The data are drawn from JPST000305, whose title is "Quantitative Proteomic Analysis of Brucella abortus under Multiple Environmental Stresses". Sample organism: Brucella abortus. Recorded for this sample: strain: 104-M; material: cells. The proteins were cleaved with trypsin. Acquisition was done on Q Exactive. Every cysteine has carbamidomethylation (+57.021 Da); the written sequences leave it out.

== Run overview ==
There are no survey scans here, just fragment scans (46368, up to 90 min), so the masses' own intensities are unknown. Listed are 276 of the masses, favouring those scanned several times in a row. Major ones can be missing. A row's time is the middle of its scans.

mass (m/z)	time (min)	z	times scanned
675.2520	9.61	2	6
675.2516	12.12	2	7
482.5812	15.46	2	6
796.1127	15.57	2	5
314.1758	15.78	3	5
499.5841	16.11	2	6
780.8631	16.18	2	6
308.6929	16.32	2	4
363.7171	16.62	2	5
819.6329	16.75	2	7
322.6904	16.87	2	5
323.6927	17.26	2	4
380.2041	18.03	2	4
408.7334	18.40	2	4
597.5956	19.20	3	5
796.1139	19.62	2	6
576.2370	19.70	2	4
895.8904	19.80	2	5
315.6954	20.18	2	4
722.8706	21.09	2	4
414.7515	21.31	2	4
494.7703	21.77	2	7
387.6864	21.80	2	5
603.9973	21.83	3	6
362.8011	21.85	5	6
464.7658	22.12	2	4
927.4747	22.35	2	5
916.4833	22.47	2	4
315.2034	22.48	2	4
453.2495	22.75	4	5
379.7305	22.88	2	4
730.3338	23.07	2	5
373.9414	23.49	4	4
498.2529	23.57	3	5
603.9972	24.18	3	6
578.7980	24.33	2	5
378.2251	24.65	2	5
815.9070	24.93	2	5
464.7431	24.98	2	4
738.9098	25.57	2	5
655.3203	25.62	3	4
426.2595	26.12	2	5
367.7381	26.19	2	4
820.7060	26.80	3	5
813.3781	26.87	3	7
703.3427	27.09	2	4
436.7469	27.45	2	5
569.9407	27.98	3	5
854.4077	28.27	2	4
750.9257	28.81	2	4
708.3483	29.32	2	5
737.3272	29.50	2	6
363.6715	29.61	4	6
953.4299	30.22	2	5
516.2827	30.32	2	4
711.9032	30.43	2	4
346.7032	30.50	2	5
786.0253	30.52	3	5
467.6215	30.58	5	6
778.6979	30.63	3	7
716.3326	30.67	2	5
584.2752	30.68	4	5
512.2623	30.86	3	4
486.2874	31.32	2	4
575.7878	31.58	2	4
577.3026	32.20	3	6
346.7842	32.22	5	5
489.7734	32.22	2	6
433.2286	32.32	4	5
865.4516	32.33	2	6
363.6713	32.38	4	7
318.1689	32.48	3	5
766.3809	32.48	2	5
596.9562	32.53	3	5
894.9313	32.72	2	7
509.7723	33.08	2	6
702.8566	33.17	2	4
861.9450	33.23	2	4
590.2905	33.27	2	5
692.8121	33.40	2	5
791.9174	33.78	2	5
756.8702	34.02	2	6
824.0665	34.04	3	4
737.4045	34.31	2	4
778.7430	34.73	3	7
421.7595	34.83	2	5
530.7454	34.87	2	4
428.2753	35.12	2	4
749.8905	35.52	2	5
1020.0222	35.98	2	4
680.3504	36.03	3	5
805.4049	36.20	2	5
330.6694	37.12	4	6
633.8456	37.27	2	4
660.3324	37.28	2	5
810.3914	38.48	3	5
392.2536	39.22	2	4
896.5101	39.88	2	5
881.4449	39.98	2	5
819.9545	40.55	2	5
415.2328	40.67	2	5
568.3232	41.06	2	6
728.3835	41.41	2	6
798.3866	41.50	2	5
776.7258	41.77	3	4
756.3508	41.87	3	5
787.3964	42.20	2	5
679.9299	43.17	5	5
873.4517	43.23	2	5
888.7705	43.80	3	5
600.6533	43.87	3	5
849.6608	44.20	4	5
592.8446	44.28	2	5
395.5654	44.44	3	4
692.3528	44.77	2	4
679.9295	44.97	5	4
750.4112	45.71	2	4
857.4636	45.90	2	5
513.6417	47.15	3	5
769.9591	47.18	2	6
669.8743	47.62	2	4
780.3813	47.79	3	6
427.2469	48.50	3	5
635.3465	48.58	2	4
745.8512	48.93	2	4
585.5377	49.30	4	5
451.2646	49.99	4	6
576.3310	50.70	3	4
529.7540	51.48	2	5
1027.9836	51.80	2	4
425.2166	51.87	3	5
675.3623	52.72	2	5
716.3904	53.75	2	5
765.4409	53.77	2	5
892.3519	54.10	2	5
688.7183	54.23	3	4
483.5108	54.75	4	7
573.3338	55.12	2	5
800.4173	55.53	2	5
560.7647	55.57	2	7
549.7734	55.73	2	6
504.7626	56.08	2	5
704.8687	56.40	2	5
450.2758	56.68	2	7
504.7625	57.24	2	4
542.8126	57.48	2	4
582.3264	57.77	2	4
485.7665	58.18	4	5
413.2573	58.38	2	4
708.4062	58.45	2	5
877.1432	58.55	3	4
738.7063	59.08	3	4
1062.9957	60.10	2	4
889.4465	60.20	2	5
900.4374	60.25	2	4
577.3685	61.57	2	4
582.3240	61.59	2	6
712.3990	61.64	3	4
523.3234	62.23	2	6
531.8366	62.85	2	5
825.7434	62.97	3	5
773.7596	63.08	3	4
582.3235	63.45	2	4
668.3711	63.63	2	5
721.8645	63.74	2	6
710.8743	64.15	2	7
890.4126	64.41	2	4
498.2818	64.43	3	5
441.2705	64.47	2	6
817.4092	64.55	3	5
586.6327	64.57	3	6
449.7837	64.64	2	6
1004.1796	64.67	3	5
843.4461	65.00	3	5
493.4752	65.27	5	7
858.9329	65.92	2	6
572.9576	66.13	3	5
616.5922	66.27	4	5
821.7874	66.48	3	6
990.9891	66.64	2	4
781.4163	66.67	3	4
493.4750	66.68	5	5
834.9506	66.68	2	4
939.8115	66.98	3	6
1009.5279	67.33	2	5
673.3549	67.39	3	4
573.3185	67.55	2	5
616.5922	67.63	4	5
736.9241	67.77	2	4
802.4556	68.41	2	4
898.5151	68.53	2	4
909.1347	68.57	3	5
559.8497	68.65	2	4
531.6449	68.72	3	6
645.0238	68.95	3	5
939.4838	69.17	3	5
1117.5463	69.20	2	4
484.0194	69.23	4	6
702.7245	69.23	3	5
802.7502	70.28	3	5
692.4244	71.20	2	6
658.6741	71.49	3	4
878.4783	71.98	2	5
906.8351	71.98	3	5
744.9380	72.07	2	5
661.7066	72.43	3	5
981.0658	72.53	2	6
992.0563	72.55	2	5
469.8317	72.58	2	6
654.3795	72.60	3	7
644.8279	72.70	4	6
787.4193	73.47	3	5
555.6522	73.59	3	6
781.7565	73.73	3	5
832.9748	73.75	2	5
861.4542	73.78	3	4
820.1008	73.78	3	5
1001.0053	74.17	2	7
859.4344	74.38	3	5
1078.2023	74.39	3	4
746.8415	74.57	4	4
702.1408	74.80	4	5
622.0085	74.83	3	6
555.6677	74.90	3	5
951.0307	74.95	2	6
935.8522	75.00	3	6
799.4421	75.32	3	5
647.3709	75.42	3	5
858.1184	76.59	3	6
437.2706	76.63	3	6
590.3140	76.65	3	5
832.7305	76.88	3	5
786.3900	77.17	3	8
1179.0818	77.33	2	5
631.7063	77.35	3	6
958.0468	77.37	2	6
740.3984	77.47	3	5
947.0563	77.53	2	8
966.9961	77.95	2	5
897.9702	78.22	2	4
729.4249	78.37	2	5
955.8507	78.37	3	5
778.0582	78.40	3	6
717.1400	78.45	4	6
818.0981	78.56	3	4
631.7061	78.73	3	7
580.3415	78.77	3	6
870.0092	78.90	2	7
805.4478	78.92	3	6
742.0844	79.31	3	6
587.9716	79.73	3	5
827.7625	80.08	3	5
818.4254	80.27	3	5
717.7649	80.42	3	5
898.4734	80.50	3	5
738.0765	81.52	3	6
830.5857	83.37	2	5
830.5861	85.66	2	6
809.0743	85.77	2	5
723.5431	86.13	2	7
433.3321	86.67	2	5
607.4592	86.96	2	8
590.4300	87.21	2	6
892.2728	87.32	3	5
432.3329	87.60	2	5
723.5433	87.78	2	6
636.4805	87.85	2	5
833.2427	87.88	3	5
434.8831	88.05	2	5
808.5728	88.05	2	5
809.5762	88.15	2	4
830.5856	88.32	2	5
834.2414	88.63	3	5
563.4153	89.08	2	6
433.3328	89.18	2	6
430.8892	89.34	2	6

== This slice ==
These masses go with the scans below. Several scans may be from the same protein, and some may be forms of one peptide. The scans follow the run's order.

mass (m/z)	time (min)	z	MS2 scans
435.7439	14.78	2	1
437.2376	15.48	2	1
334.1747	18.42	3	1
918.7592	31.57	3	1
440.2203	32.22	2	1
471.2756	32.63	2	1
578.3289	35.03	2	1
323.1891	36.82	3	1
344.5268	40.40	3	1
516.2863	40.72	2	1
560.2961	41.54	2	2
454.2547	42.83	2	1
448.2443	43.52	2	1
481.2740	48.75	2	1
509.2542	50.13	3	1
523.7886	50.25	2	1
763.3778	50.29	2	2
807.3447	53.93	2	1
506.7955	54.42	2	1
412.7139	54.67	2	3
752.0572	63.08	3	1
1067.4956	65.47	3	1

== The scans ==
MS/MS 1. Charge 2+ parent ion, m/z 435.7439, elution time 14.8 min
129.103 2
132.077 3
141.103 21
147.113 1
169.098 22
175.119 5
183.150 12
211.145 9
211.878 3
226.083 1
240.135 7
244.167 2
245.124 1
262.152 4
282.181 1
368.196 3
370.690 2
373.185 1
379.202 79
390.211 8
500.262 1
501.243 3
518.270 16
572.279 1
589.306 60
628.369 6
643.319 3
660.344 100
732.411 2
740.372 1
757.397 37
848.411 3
Best hit: LPAAQQSR
Assignment confidence: 0.99
Identified fragments: 660.34 y6, 379.20 y7 2+, 589.31 y5, 757.40 y7, 169.10 internal-PA, 141.10 internal-PA-CO, 518.27 y4, 183.15 a2, 211.15 b2, 390.21 y3, 240.14 internal-PAA, 175.12 y1, 262.15 y2, 501.24 y4-NH3, 643.32 y6-NH3, 368.20 internal-PAAQ, 370.69 y7-NH3 2+, 373.19 y3-NH3, 572.28 y5-NH3, 740.37 y7-NH3, 500.26 y4-H2O, 282.18 b3, 245.12 y2-NH3

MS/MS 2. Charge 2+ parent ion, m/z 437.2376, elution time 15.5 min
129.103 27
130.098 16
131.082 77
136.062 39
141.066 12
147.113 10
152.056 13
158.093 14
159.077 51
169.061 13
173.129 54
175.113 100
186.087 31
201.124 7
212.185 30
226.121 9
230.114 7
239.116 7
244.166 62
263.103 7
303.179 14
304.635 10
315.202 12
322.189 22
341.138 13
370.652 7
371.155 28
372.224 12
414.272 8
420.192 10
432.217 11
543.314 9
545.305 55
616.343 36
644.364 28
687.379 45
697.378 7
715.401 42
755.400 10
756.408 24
Best hit: SAATEVAPK
Assignment confidence: 0.99
Identified fragments: 131.08 a2, 244.17 y2, 159.08 b2, 715.40 y7, 644.36 y6, 129.10 y1-H2O, 315.20 y3, 141.07 b2-H2O, 147.11 y1, 543.31 y5, 414.27 y4, 230.11 b3

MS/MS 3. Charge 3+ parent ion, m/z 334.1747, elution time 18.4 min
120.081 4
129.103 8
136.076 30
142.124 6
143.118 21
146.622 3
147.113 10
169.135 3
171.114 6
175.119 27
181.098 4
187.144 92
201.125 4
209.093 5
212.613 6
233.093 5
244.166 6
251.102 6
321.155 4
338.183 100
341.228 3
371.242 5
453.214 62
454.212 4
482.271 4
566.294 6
Best hit: AVLTYDYR
Assignment confidence: 0.50
Alternative assignments: something unlisted, 0.50
Identified fragments: 338.18 y2, 453.21 y3, 136.08 Imm-Y, 175.12 y1, 143.12 a2, 171.11 b2, 321.16 y2-NH3

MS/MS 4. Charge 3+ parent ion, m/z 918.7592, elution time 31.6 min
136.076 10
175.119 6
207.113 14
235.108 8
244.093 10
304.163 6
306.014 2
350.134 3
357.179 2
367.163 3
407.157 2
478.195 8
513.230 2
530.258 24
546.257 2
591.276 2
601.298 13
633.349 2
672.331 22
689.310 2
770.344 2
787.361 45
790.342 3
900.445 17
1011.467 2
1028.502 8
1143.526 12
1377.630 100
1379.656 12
Best hit: not identified

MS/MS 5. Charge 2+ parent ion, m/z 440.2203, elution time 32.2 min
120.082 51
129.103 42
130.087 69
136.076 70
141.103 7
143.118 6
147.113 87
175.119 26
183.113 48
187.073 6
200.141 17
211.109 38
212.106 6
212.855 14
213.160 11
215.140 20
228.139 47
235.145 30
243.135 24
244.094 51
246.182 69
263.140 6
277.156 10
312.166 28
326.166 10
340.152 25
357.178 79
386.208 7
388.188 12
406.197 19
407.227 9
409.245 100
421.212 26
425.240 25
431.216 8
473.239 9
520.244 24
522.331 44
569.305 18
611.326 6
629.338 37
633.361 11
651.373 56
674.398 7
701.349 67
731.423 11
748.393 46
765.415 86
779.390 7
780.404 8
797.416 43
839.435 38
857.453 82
Best hit: unknown
A peptide near this m/z would explain some peaks: LNEIYVK, 2+, precursor 439.75. Ions: 147.11 y1, 246.18 y2, 357.18 b3, 409.25 y3, 522.33 y4, 651.37 y5, 765.42 y6

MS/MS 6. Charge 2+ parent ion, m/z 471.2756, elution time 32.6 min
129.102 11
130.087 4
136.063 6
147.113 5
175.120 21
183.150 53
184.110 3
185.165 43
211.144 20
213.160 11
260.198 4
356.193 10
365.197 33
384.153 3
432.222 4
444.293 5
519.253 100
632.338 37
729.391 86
Best hit: IVPLSAADR
Assignment confidence: 0.99
Identified fragments: 519.25 y5, 729.39 y7, 183.15 internal-PL-CO, 185.17 a2, 632.34 y6, 365.20 y7 2+, 175.12 y1, 211.14 internal-PL, 213.16 b2, 356.19 y7-H2O 2+, 432.22 y4

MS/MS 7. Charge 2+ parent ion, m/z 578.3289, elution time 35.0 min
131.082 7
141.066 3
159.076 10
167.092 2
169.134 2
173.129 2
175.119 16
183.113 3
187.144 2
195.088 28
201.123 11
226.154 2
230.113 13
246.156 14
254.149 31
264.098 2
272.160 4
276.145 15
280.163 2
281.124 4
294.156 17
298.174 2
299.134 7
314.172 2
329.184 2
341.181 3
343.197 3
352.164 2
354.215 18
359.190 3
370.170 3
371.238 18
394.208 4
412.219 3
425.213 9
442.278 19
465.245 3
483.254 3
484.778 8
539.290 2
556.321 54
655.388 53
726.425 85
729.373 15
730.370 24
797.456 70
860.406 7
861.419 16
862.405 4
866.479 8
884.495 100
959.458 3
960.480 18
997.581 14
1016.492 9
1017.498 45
Best hit: GTLSAAVNAPVR
Assignment confidence: 0.99
Identified fragments: 884.50 y9, 726.43 y7, 797.46 y8, 556.32 y5, 655.39 y6, 254.15 b3-H2O, 442.28 y4, 371.24 y3, 354.22 y3-NH3, 175.12 y1, 997.58 y10, 230.11 internal-SAA, 201.12 internal-LS, 159.08 b2, 866.48 y9-H2O, 131.08 a2, 272.16 b3, 141.07 b2-H2O, 483.25 b6-H2O, 341.18 b4-H2O, 412.22 b5-H2O, 359.19 b4, 343.20 internal-LSAA, 183.11 internal-LS-H2O, 539.29 y5-NH3, 329.18 internal-SAAV, 173.13 internal-LS-CO

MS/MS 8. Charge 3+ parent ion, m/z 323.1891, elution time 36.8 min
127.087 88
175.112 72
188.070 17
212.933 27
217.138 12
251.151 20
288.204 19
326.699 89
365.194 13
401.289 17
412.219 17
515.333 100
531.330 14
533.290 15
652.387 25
Best hit: AMLHNILR
Assignment confidence: 0.99
Identified fragments: 515.33 y4, 326.70 y5 2+, 652.39 y5, 251.15 internal-LH, 288.20 y2, 401.29 y3, 365.19 internal-LHN

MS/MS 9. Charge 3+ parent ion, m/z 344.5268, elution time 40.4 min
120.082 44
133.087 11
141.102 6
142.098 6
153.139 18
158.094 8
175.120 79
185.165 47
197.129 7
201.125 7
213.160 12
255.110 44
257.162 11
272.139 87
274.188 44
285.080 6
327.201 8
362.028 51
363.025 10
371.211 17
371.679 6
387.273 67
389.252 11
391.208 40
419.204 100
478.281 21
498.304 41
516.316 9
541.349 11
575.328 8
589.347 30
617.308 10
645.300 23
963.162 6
Best hit: DRFPELVR
Assignment confidence: 0.99
Identified fragments: 419.20 b3, 272.14 b2, 175.12 y1, 387.27 y3, 185.17 internal-LV-CO, 274.19 y2, 255.11 b2-NH3, 120.08 Imm-F, 498.30 y4-H2O, 391.21 a3, 645.30 b5, 213.16 internal-LV, 257.16 y2-NH3, 617.31 a5, 516.32 y4, 158.09 y1-NH3

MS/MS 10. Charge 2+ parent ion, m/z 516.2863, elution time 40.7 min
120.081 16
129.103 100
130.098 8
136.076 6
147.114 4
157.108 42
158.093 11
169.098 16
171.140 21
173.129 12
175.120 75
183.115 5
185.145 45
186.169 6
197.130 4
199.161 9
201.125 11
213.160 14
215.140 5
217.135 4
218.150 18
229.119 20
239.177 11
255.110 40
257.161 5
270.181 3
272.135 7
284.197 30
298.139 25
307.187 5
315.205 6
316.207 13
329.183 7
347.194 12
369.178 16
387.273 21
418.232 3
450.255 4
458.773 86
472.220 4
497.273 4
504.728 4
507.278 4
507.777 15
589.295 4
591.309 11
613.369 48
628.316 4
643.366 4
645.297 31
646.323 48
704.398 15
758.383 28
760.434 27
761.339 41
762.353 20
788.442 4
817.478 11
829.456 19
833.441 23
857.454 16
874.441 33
The same neutral mass as scan 9, at another charge and at about the same time. The peaks in common include that scan's b2, b5, y1 and y3.
Best hit: DRFPELVR
Assignment confidence: 0.99
Identified fragments: 458.77 y7 2+, 175.12 y1, 613.37 y5, 157.11 y1-H2O, 255.11 b2-NH3, 645.30 b5, 758.38 b6, 760.43 y6, 387.27 y3, 829.46 a7, 857.45 b7, 120.08 Imm-F, 507.78 parent-NH3 2+, 158.09 y1-NH3, 272.14 b2, 257.16 y2-NH3, 307.19 y5 2+, 450.26 y7-NH3 2+, 507.28 parent-H2O 2+

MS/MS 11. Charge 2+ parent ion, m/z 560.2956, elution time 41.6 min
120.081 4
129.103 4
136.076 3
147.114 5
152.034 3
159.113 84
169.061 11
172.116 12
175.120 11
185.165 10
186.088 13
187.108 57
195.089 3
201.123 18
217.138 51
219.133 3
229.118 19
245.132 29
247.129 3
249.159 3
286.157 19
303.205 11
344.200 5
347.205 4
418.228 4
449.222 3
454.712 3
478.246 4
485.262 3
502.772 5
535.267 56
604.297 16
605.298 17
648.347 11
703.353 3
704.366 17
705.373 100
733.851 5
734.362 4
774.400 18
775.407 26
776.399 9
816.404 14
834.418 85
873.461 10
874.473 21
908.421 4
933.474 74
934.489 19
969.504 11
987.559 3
Best hit: SVVEGLGMATR
Assignment confidence: 0.99
Identified fragments: 705.37 y7, 834.42 y8, 159.11 a2, 187.11 b2, 535.27 y5, 229.12 internal-VE, 201.12 internal-VE-CO, 816.40 y8-H2O, 648.35 y6, 175.12 y1, 478.25 y4, 347.21 y3

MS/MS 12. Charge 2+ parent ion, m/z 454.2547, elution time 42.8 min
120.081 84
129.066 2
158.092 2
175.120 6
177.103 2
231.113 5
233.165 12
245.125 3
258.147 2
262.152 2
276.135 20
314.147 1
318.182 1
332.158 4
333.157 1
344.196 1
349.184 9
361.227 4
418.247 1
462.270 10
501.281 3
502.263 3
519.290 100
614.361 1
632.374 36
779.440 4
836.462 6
Best hit: AGFIGLSSR
Assignment confidence: 0.99
Identified fragments: 519.29 y5, 120.08 Imm-F, 632.37 y6, 276.14 b3, 462.27 y4, 349.18 y3, 836.46 y8, 175.12 y1, 332.16 y3-NH3, 779.44 y7, 245.13 y2-NH3, 502.26 y5-NH3, 501.28 y5-H2O, 262.15 y2, 129.07 b2, 158.09 y1-NH3, 258.15 internal-GLS, 318.18 internal-GFI, 614.36 y6-H2O

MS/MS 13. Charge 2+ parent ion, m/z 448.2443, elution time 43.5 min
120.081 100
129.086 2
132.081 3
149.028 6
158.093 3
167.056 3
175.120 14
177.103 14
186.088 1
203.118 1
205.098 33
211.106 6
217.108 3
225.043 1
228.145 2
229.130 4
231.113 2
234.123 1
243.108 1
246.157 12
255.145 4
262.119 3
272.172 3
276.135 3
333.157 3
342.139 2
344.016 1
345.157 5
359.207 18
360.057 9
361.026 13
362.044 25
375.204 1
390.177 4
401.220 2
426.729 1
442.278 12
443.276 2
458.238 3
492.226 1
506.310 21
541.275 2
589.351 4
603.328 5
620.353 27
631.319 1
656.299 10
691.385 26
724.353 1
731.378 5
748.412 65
Best hit: FGANFIAR
Assignment confidence: 0.99
Identified fragments: 120.08 Imm-F, 748.41 y7, 205.10 b2, 620.35 y5, 691.39 y6, 506.31 y4, 177.10 a2, 175.12 y1, 246.16 y2, 603.33 y5-NH3, 731.38 y7-NH3, 229.13 y2-NH3, 390.18 b4, 276.14 b3, 262.12 internal-NF, 333.16 internal-ANF, 158.09 y1-NH3, 243.11 internal-GAN, 186.09 internal-AN, 234.12 internal-NF-CO, 375.20 internal-NFI
Probably mixed in: ARPTDDPFGIPR, 3+, precursor 447.90. Ions: 228.15 b2, 272.17 y2, 442.28 y4, 541.28 b5, 589.35 y5, 656.30 b6

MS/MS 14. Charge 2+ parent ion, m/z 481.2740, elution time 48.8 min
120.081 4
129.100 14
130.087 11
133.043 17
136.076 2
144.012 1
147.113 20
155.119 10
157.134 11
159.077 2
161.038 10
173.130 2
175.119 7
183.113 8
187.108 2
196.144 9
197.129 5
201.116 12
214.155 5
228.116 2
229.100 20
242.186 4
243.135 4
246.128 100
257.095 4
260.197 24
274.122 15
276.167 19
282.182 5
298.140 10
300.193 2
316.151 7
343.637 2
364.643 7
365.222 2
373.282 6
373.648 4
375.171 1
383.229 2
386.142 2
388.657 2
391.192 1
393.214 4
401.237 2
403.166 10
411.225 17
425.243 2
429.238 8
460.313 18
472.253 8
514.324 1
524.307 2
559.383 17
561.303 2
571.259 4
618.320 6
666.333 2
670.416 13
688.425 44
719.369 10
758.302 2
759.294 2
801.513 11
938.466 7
Best hit: CLEVSILK
Assignment confidence: 0.99
Identified fragments: 246.13 a2, 688.43 y6, 260.20 y2, 147.11 y1, 460.31 y4, 133.04 a1, 559.38 y5, 274.12 b2, 670.42 y6-H2O, 130.09 y1-NH3, 801.51 y7, 298.14 internal-EVS-H2O, 403.17 b3, 429.24 internal-LEVS, 316.15 internal-EVS, 373.28 y3, 282.18 internal-VSI-H2O, 243.14 internal-LE, 242.19 y2-H2O, 571.26 b5-H2O, 300.19 internal-VSI, 187.11 internal-VS, 375.17 a3

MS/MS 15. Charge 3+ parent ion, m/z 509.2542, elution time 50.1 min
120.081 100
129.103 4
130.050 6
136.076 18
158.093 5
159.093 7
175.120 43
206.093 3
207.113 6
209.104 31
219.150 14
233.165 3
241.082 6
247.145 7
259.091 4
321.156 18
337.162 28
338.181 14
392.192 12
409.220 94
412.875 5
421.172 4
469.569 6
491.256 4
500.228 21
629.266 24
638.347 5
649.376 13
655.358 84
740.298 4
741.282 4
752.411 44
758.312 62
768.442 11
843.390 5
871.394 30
Best hit: AHQYEELFVAYR
Assignment confidence: 0.99
Identified fragments: 120.08 Imm-F, 409.22 y3, 655.36 y5, 758.31 b6, 175.12 y1, 209.10 b2, 871.39 b7, 337.16 b3, 629.27 b5, 500.23 b4, 321.16 y2-NH3, 136.08 Imm-Y, 219.15 internal-FV-CO, 338.18 y2, 392.19 y3-NH3, 768.44 y6, 247.15 internal-FV, 241.08 internal-EE-H2O, 158.09 y1-NH3, 421.17 internal-QYE, 741.28 b6-NH3, 491.26 y4-NH3, 259.09 internal-EE, 740.30 b6-H2O

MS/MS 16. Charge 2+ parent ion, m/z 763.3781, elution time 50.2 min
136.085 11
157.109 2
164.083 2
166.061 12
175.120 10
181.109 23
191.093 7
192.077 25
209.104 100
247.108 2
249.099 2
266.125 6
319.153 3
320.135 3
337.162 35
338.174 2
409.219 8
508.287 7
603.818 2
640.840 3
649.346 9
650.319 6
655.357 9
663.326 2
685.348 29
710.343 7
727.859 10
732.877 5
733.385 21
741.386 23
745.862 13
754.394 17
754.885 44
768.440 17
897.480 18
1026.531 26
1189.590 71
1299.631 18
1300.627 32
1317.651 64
Same neutral mass as scan 15, in a different charge state and at about the same time. Shared peaks include that scan's b2, b3, y1, y3, y5 and y6.
Best hit: AHQYEELFVAYR
Assignment confidence: 0.99
Identified fragments: 209.10 b2, 1189.59 y9, 1317.65 y10, 337.16 b3, 1300.63 y10-NH3, 1026.53 y8, 181.11 a2, 1299.63 y10-H2O, 897.48 y7, 768.44 y6, 727.86 y11 2+, 175.12 y1, 655.36 y5, 409.22 y3, 508.29 y4, 191.09 b2-H2O, 650.32 y10-H2O 2+, 266.13 internal-HQ, 319.15 b3-H2O, 320.14 b3-NH3, 157.11 y1-H2O

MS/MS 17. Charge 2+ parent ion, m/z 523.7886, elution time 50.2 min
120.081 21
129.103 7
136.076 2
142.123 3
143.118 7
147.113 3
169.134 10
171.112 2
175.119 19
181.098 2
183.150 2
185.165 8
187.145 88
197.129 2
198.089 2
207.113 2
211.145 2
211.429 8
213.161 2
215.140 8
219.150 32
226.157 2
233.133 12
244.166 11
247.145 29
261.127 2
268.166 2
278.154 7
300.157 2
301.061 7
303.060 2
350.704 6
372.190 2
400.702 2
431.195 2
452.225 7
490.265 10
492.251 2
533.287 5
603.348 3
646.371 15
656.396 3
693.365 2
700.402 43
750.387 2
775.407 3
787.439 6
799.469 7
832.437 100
Best hit: TIGELNLMR
Assignment confidence: 0.99
Identified fragments: 832.44 y7, 187.15 a2, 175.12 y1, 646.37 y5, 244.17 a3, 215.14 b2, 143.12 internal-IG-CO, 533.29 y4, 775.41 y6, 300.16 internal-IGE, 171.11 internal-IG, 197.13 b2-H2O
Probably mixed in: VFVPLTVDR, 2+, precursor 523.31. Ions: 247.15 b2, 490.27 y4, 603.35 y5, 700.40 y6, 799.47 y7

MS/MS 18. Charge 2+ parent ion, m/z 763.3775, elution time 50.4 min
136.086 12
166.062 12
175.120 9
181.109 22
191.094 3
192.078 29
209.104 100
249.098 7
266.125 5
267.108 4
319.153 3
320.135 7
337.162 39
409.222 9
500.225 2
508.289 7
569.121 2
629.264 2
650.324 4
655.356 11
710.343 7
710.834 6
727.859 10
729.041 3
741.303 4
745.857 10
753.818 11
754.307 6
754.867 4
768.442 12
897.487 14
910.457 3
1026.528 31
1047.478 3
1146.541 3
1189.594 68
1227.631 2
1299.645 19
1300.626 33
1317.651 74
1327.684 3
Same neutral mass as scan 15, in a different charge state and at about the same time. Shared peaks include scan 15's b2, b3, b4, b5, y1, y3, y5 and y6.
Best hit: AHQYEELFVAYR
Assignment confidence: 0.99
Identified fragments: 209.10 b2, 1317.65 y10, 1189.59 y9, 337.16 b3, 1300.63 y10-NH3, 1026.53 y8, 181.11 a2, 1299.65 y10-H2O, 897.49 y7, 768.44 y6, 655.36 y5, 727.86 y11 2+, 409.22 y3, 175.12 y1, 508.29 y4, 320.14 b3-NH3, 266.13 internal-HQ, 754.87 parent-NH3 2+, 650.32 y10-H2O 2+, 319.15 b3-H2O, 191.09 b2-H2O, 500.23 b4, 629.26 b5

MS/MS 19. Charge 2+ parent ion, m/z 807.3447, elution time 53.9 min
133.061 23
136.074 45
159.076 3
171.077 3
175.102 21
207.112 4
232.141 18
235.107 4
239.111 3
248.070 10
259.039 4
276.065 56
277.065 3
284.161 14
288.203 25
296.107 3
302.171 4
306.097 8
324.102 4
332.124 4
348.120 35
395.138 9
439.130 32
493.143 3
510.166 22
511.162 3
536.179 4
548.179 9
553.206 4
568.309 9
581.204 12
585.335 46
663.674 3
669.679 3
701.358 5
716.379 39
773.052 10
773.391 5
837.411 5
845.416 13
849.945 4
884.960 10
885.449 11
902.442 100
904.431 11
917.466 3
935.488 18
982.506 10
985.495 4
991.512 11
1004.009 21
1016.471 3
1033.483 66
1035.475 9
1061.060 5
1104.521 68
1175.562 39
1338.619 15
Best hit: DCYAAMGEMPAELR
Assignment confidence: 0.99
Identified fragments: 902.44 y8, 1104.52 y10, 1033.48 y9, 276.07 b2, 585.34 y5, 136.07 Imm-Y, 716.38 y6, 1175.56 y11, 439.13 b3, 288.20 y2, 510.17 b4, 1338.62 y12, 845.42 y7, 581.20 b5, 248.07 a2, 568.31 y5-NH3, 395.14 internal-CYA, 553.21 a5, 207.11 internal-YA-CO, 324.10 internal-CY, 235.11 internal-YA, 296.11 internal-CY-CO

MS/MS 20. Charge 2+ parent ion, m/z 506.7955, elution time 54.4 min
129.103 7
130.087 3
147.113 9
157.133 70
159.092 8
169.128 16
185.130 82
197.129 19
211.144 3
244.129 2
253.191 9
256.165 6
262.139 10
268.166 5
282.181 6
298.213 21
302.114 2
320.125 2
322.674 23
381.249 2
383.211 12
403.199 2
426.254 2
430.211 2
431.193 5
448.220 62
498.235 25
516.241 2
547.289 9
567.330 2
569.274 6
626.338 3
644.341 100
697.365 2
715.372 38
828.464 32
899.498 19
Best hit: LALAPVWDK
Assignment confidence: 0.99
Identified fragments: 644.34 y5, 185.13 b2, 157.13 a2, 448.22 y3, 715.37 y6, 828.46 y7, 498.24 internal-PVWD, 322.67 y5 2+, 298.21 b3, 197.13 internal-PV, 899.50 y8, 383.21 internal-PVW, 262.14 y2, 147.11 y1, 547.29 y4, 159.09 Imm-W, 129.10 y1-H2O, 256.17 internal-ALA, 282.18 internal-LAP, 268.17 internal-APV, 431.19 y3-NH3, 130.09 y1-NH3, 697.37 y6-H2O, 381.25 internal-LAPV, 302.11 internal-WD, 244.13 y2-H2O, 430.21 y3-H2O

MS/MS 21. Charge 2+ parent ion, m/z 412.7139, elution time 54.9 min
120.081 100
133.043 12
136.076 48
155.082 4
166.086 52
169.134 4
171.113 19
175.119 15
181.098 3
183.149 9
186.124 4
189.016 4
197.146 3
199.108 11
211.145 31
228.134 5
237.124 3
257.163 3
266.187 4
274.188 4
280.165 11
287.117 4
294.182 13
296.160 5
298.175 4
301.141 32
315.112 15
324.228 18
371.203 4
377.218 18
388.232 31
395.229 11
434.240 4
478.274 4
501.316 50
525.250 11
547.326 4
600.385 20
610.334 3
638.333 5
Best hit: no reliable match

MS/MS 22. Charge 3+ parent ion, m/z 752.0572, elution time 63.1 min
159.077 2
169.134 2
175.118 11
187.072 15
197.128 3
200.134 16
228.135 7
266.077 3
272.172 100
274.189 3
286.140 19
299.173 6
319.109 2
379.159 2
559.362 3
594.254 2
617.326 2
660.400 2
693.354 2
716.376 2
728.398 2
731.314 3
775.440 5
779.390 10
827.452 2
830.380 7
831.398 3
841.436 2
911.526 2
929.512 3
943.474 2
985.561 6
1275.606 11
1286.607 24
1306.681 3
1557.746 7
Best hit: GEVVQAIPGYEFHVLEVDPR
Assignment confidence: 0.90
Identified fragments: 272.17 y2, 286.14 b3, 187.07 b2, 175.12 y1, 779.39 y13 2+, 228.14 internal-VQ, 1557.75 y13, 299.17 internal-VQA, 731.31 internal-PGYEFH, 827.45 y7, 159.08 a2, 693.35 y11-H2O 2+, 728.40 y6, 594.25 internal-PGYEF

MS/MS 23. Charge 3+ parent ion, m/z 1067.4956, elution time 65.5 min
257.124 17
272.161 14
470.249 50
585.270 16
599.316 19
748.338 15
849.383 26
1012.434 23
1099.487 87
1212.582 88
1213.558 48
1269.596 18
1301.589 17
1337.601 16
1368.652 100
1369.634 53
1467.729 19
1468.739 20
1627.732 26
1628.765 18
Best hit: TGLQQASLEEGQMEACVGVLSYTYDHSAR
Assignment confidence: 0.90
Identified fragments: 1368.65 y12, 1212.58 y10, 1099.49 y9, 470.25 y4, 849.38 y7, 1627.73 y14, 1012.43 y8, 1468.74 y13 iso1, 1467.73 y13, 599.32 b6, 257.12 internal-QQ, 1301.59 y23 2+, 585.27 y5, 748.34 y6, 272.16 b3

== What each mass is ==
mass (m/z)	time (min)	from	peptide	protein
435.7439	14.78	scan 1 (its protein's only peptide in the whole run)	LPAAQQSR	TerC family protein (Q57BF9) (rests on one peptide)
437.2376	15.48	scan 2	SAATEVAPK	CBS domain protein (Q57AA8)
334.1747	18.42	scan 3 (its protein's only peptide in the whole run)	AVLTYDYR (uncertain)	Serine aminopeptidase S33 domain-containing protein (Q57F70), if the peptide is right (rests on one peptide)
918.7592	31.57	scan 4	unlabelled	-
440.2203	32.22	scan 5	unlabelled	-
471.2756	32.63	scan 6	IVPLSAADR	CBS domain protein (Q57AA8)
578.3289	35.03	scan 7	GTLSAAVNAPVR	eryA
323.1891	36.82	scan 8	AMLHNILR	CBS domain protein (Q57AA8)
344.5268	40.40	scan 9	DRFPELVR	eryA
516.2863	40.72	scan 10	DRFPELVR	eryA
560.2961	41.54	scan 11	SVVEGLGMATR	eryA
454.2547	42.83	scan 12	AGFIGLSSR	eryA
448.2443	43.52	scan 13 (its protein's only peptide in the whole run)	FGANFIAR	DUF1330 domain-containing protein (Q57AD3) (rests on one peptide)
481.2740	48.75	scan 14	CLEVSILK	nikR
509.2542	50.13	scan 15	AHQYEELFVAYR	eryA
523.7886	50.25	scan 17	TIGELNLMR	CBS domain protein (Q57AA8)
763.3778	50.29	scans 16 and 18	AHQYEELFVAYR	eryA
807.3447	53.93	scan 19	DCYAAMGEMPAELR	eryA
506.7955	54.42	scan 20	LALAPVWDK	eryA
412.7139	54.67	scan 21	unlabelled	-
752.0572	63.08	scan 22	GEVVQAIPGYEFHVLEVDPR	CBS domain protein (Q57AA8)
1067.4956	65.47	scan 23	TGLQQASLEEGQMEACVGVLSYTYDHSAR	nikR

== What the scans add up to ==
- Scans 2, 6, 8, 17 and 22: 5 peptides of CBS domain protein (BruAb1_2130, Q57AA8). These scans cover residues 48-55, 134-142, 153-161, 278-297 and 304-312 of its 342 residues.
- Scans 7, 9, 10, 11, 12, 15, 16, 18, 19 and 20: 7 peptides of Erythritol kinase (eryA, Q2YIQ1). These scans cover residues 378-419, 432-443, 492-503 and 507-515 of its 520 residues.
- Scans 14 and 23: 2 peptides of Nickel-responsive regulator (nikR, Q578T1). These scans cover residues 38-66 and 96-103 of its 132 residues.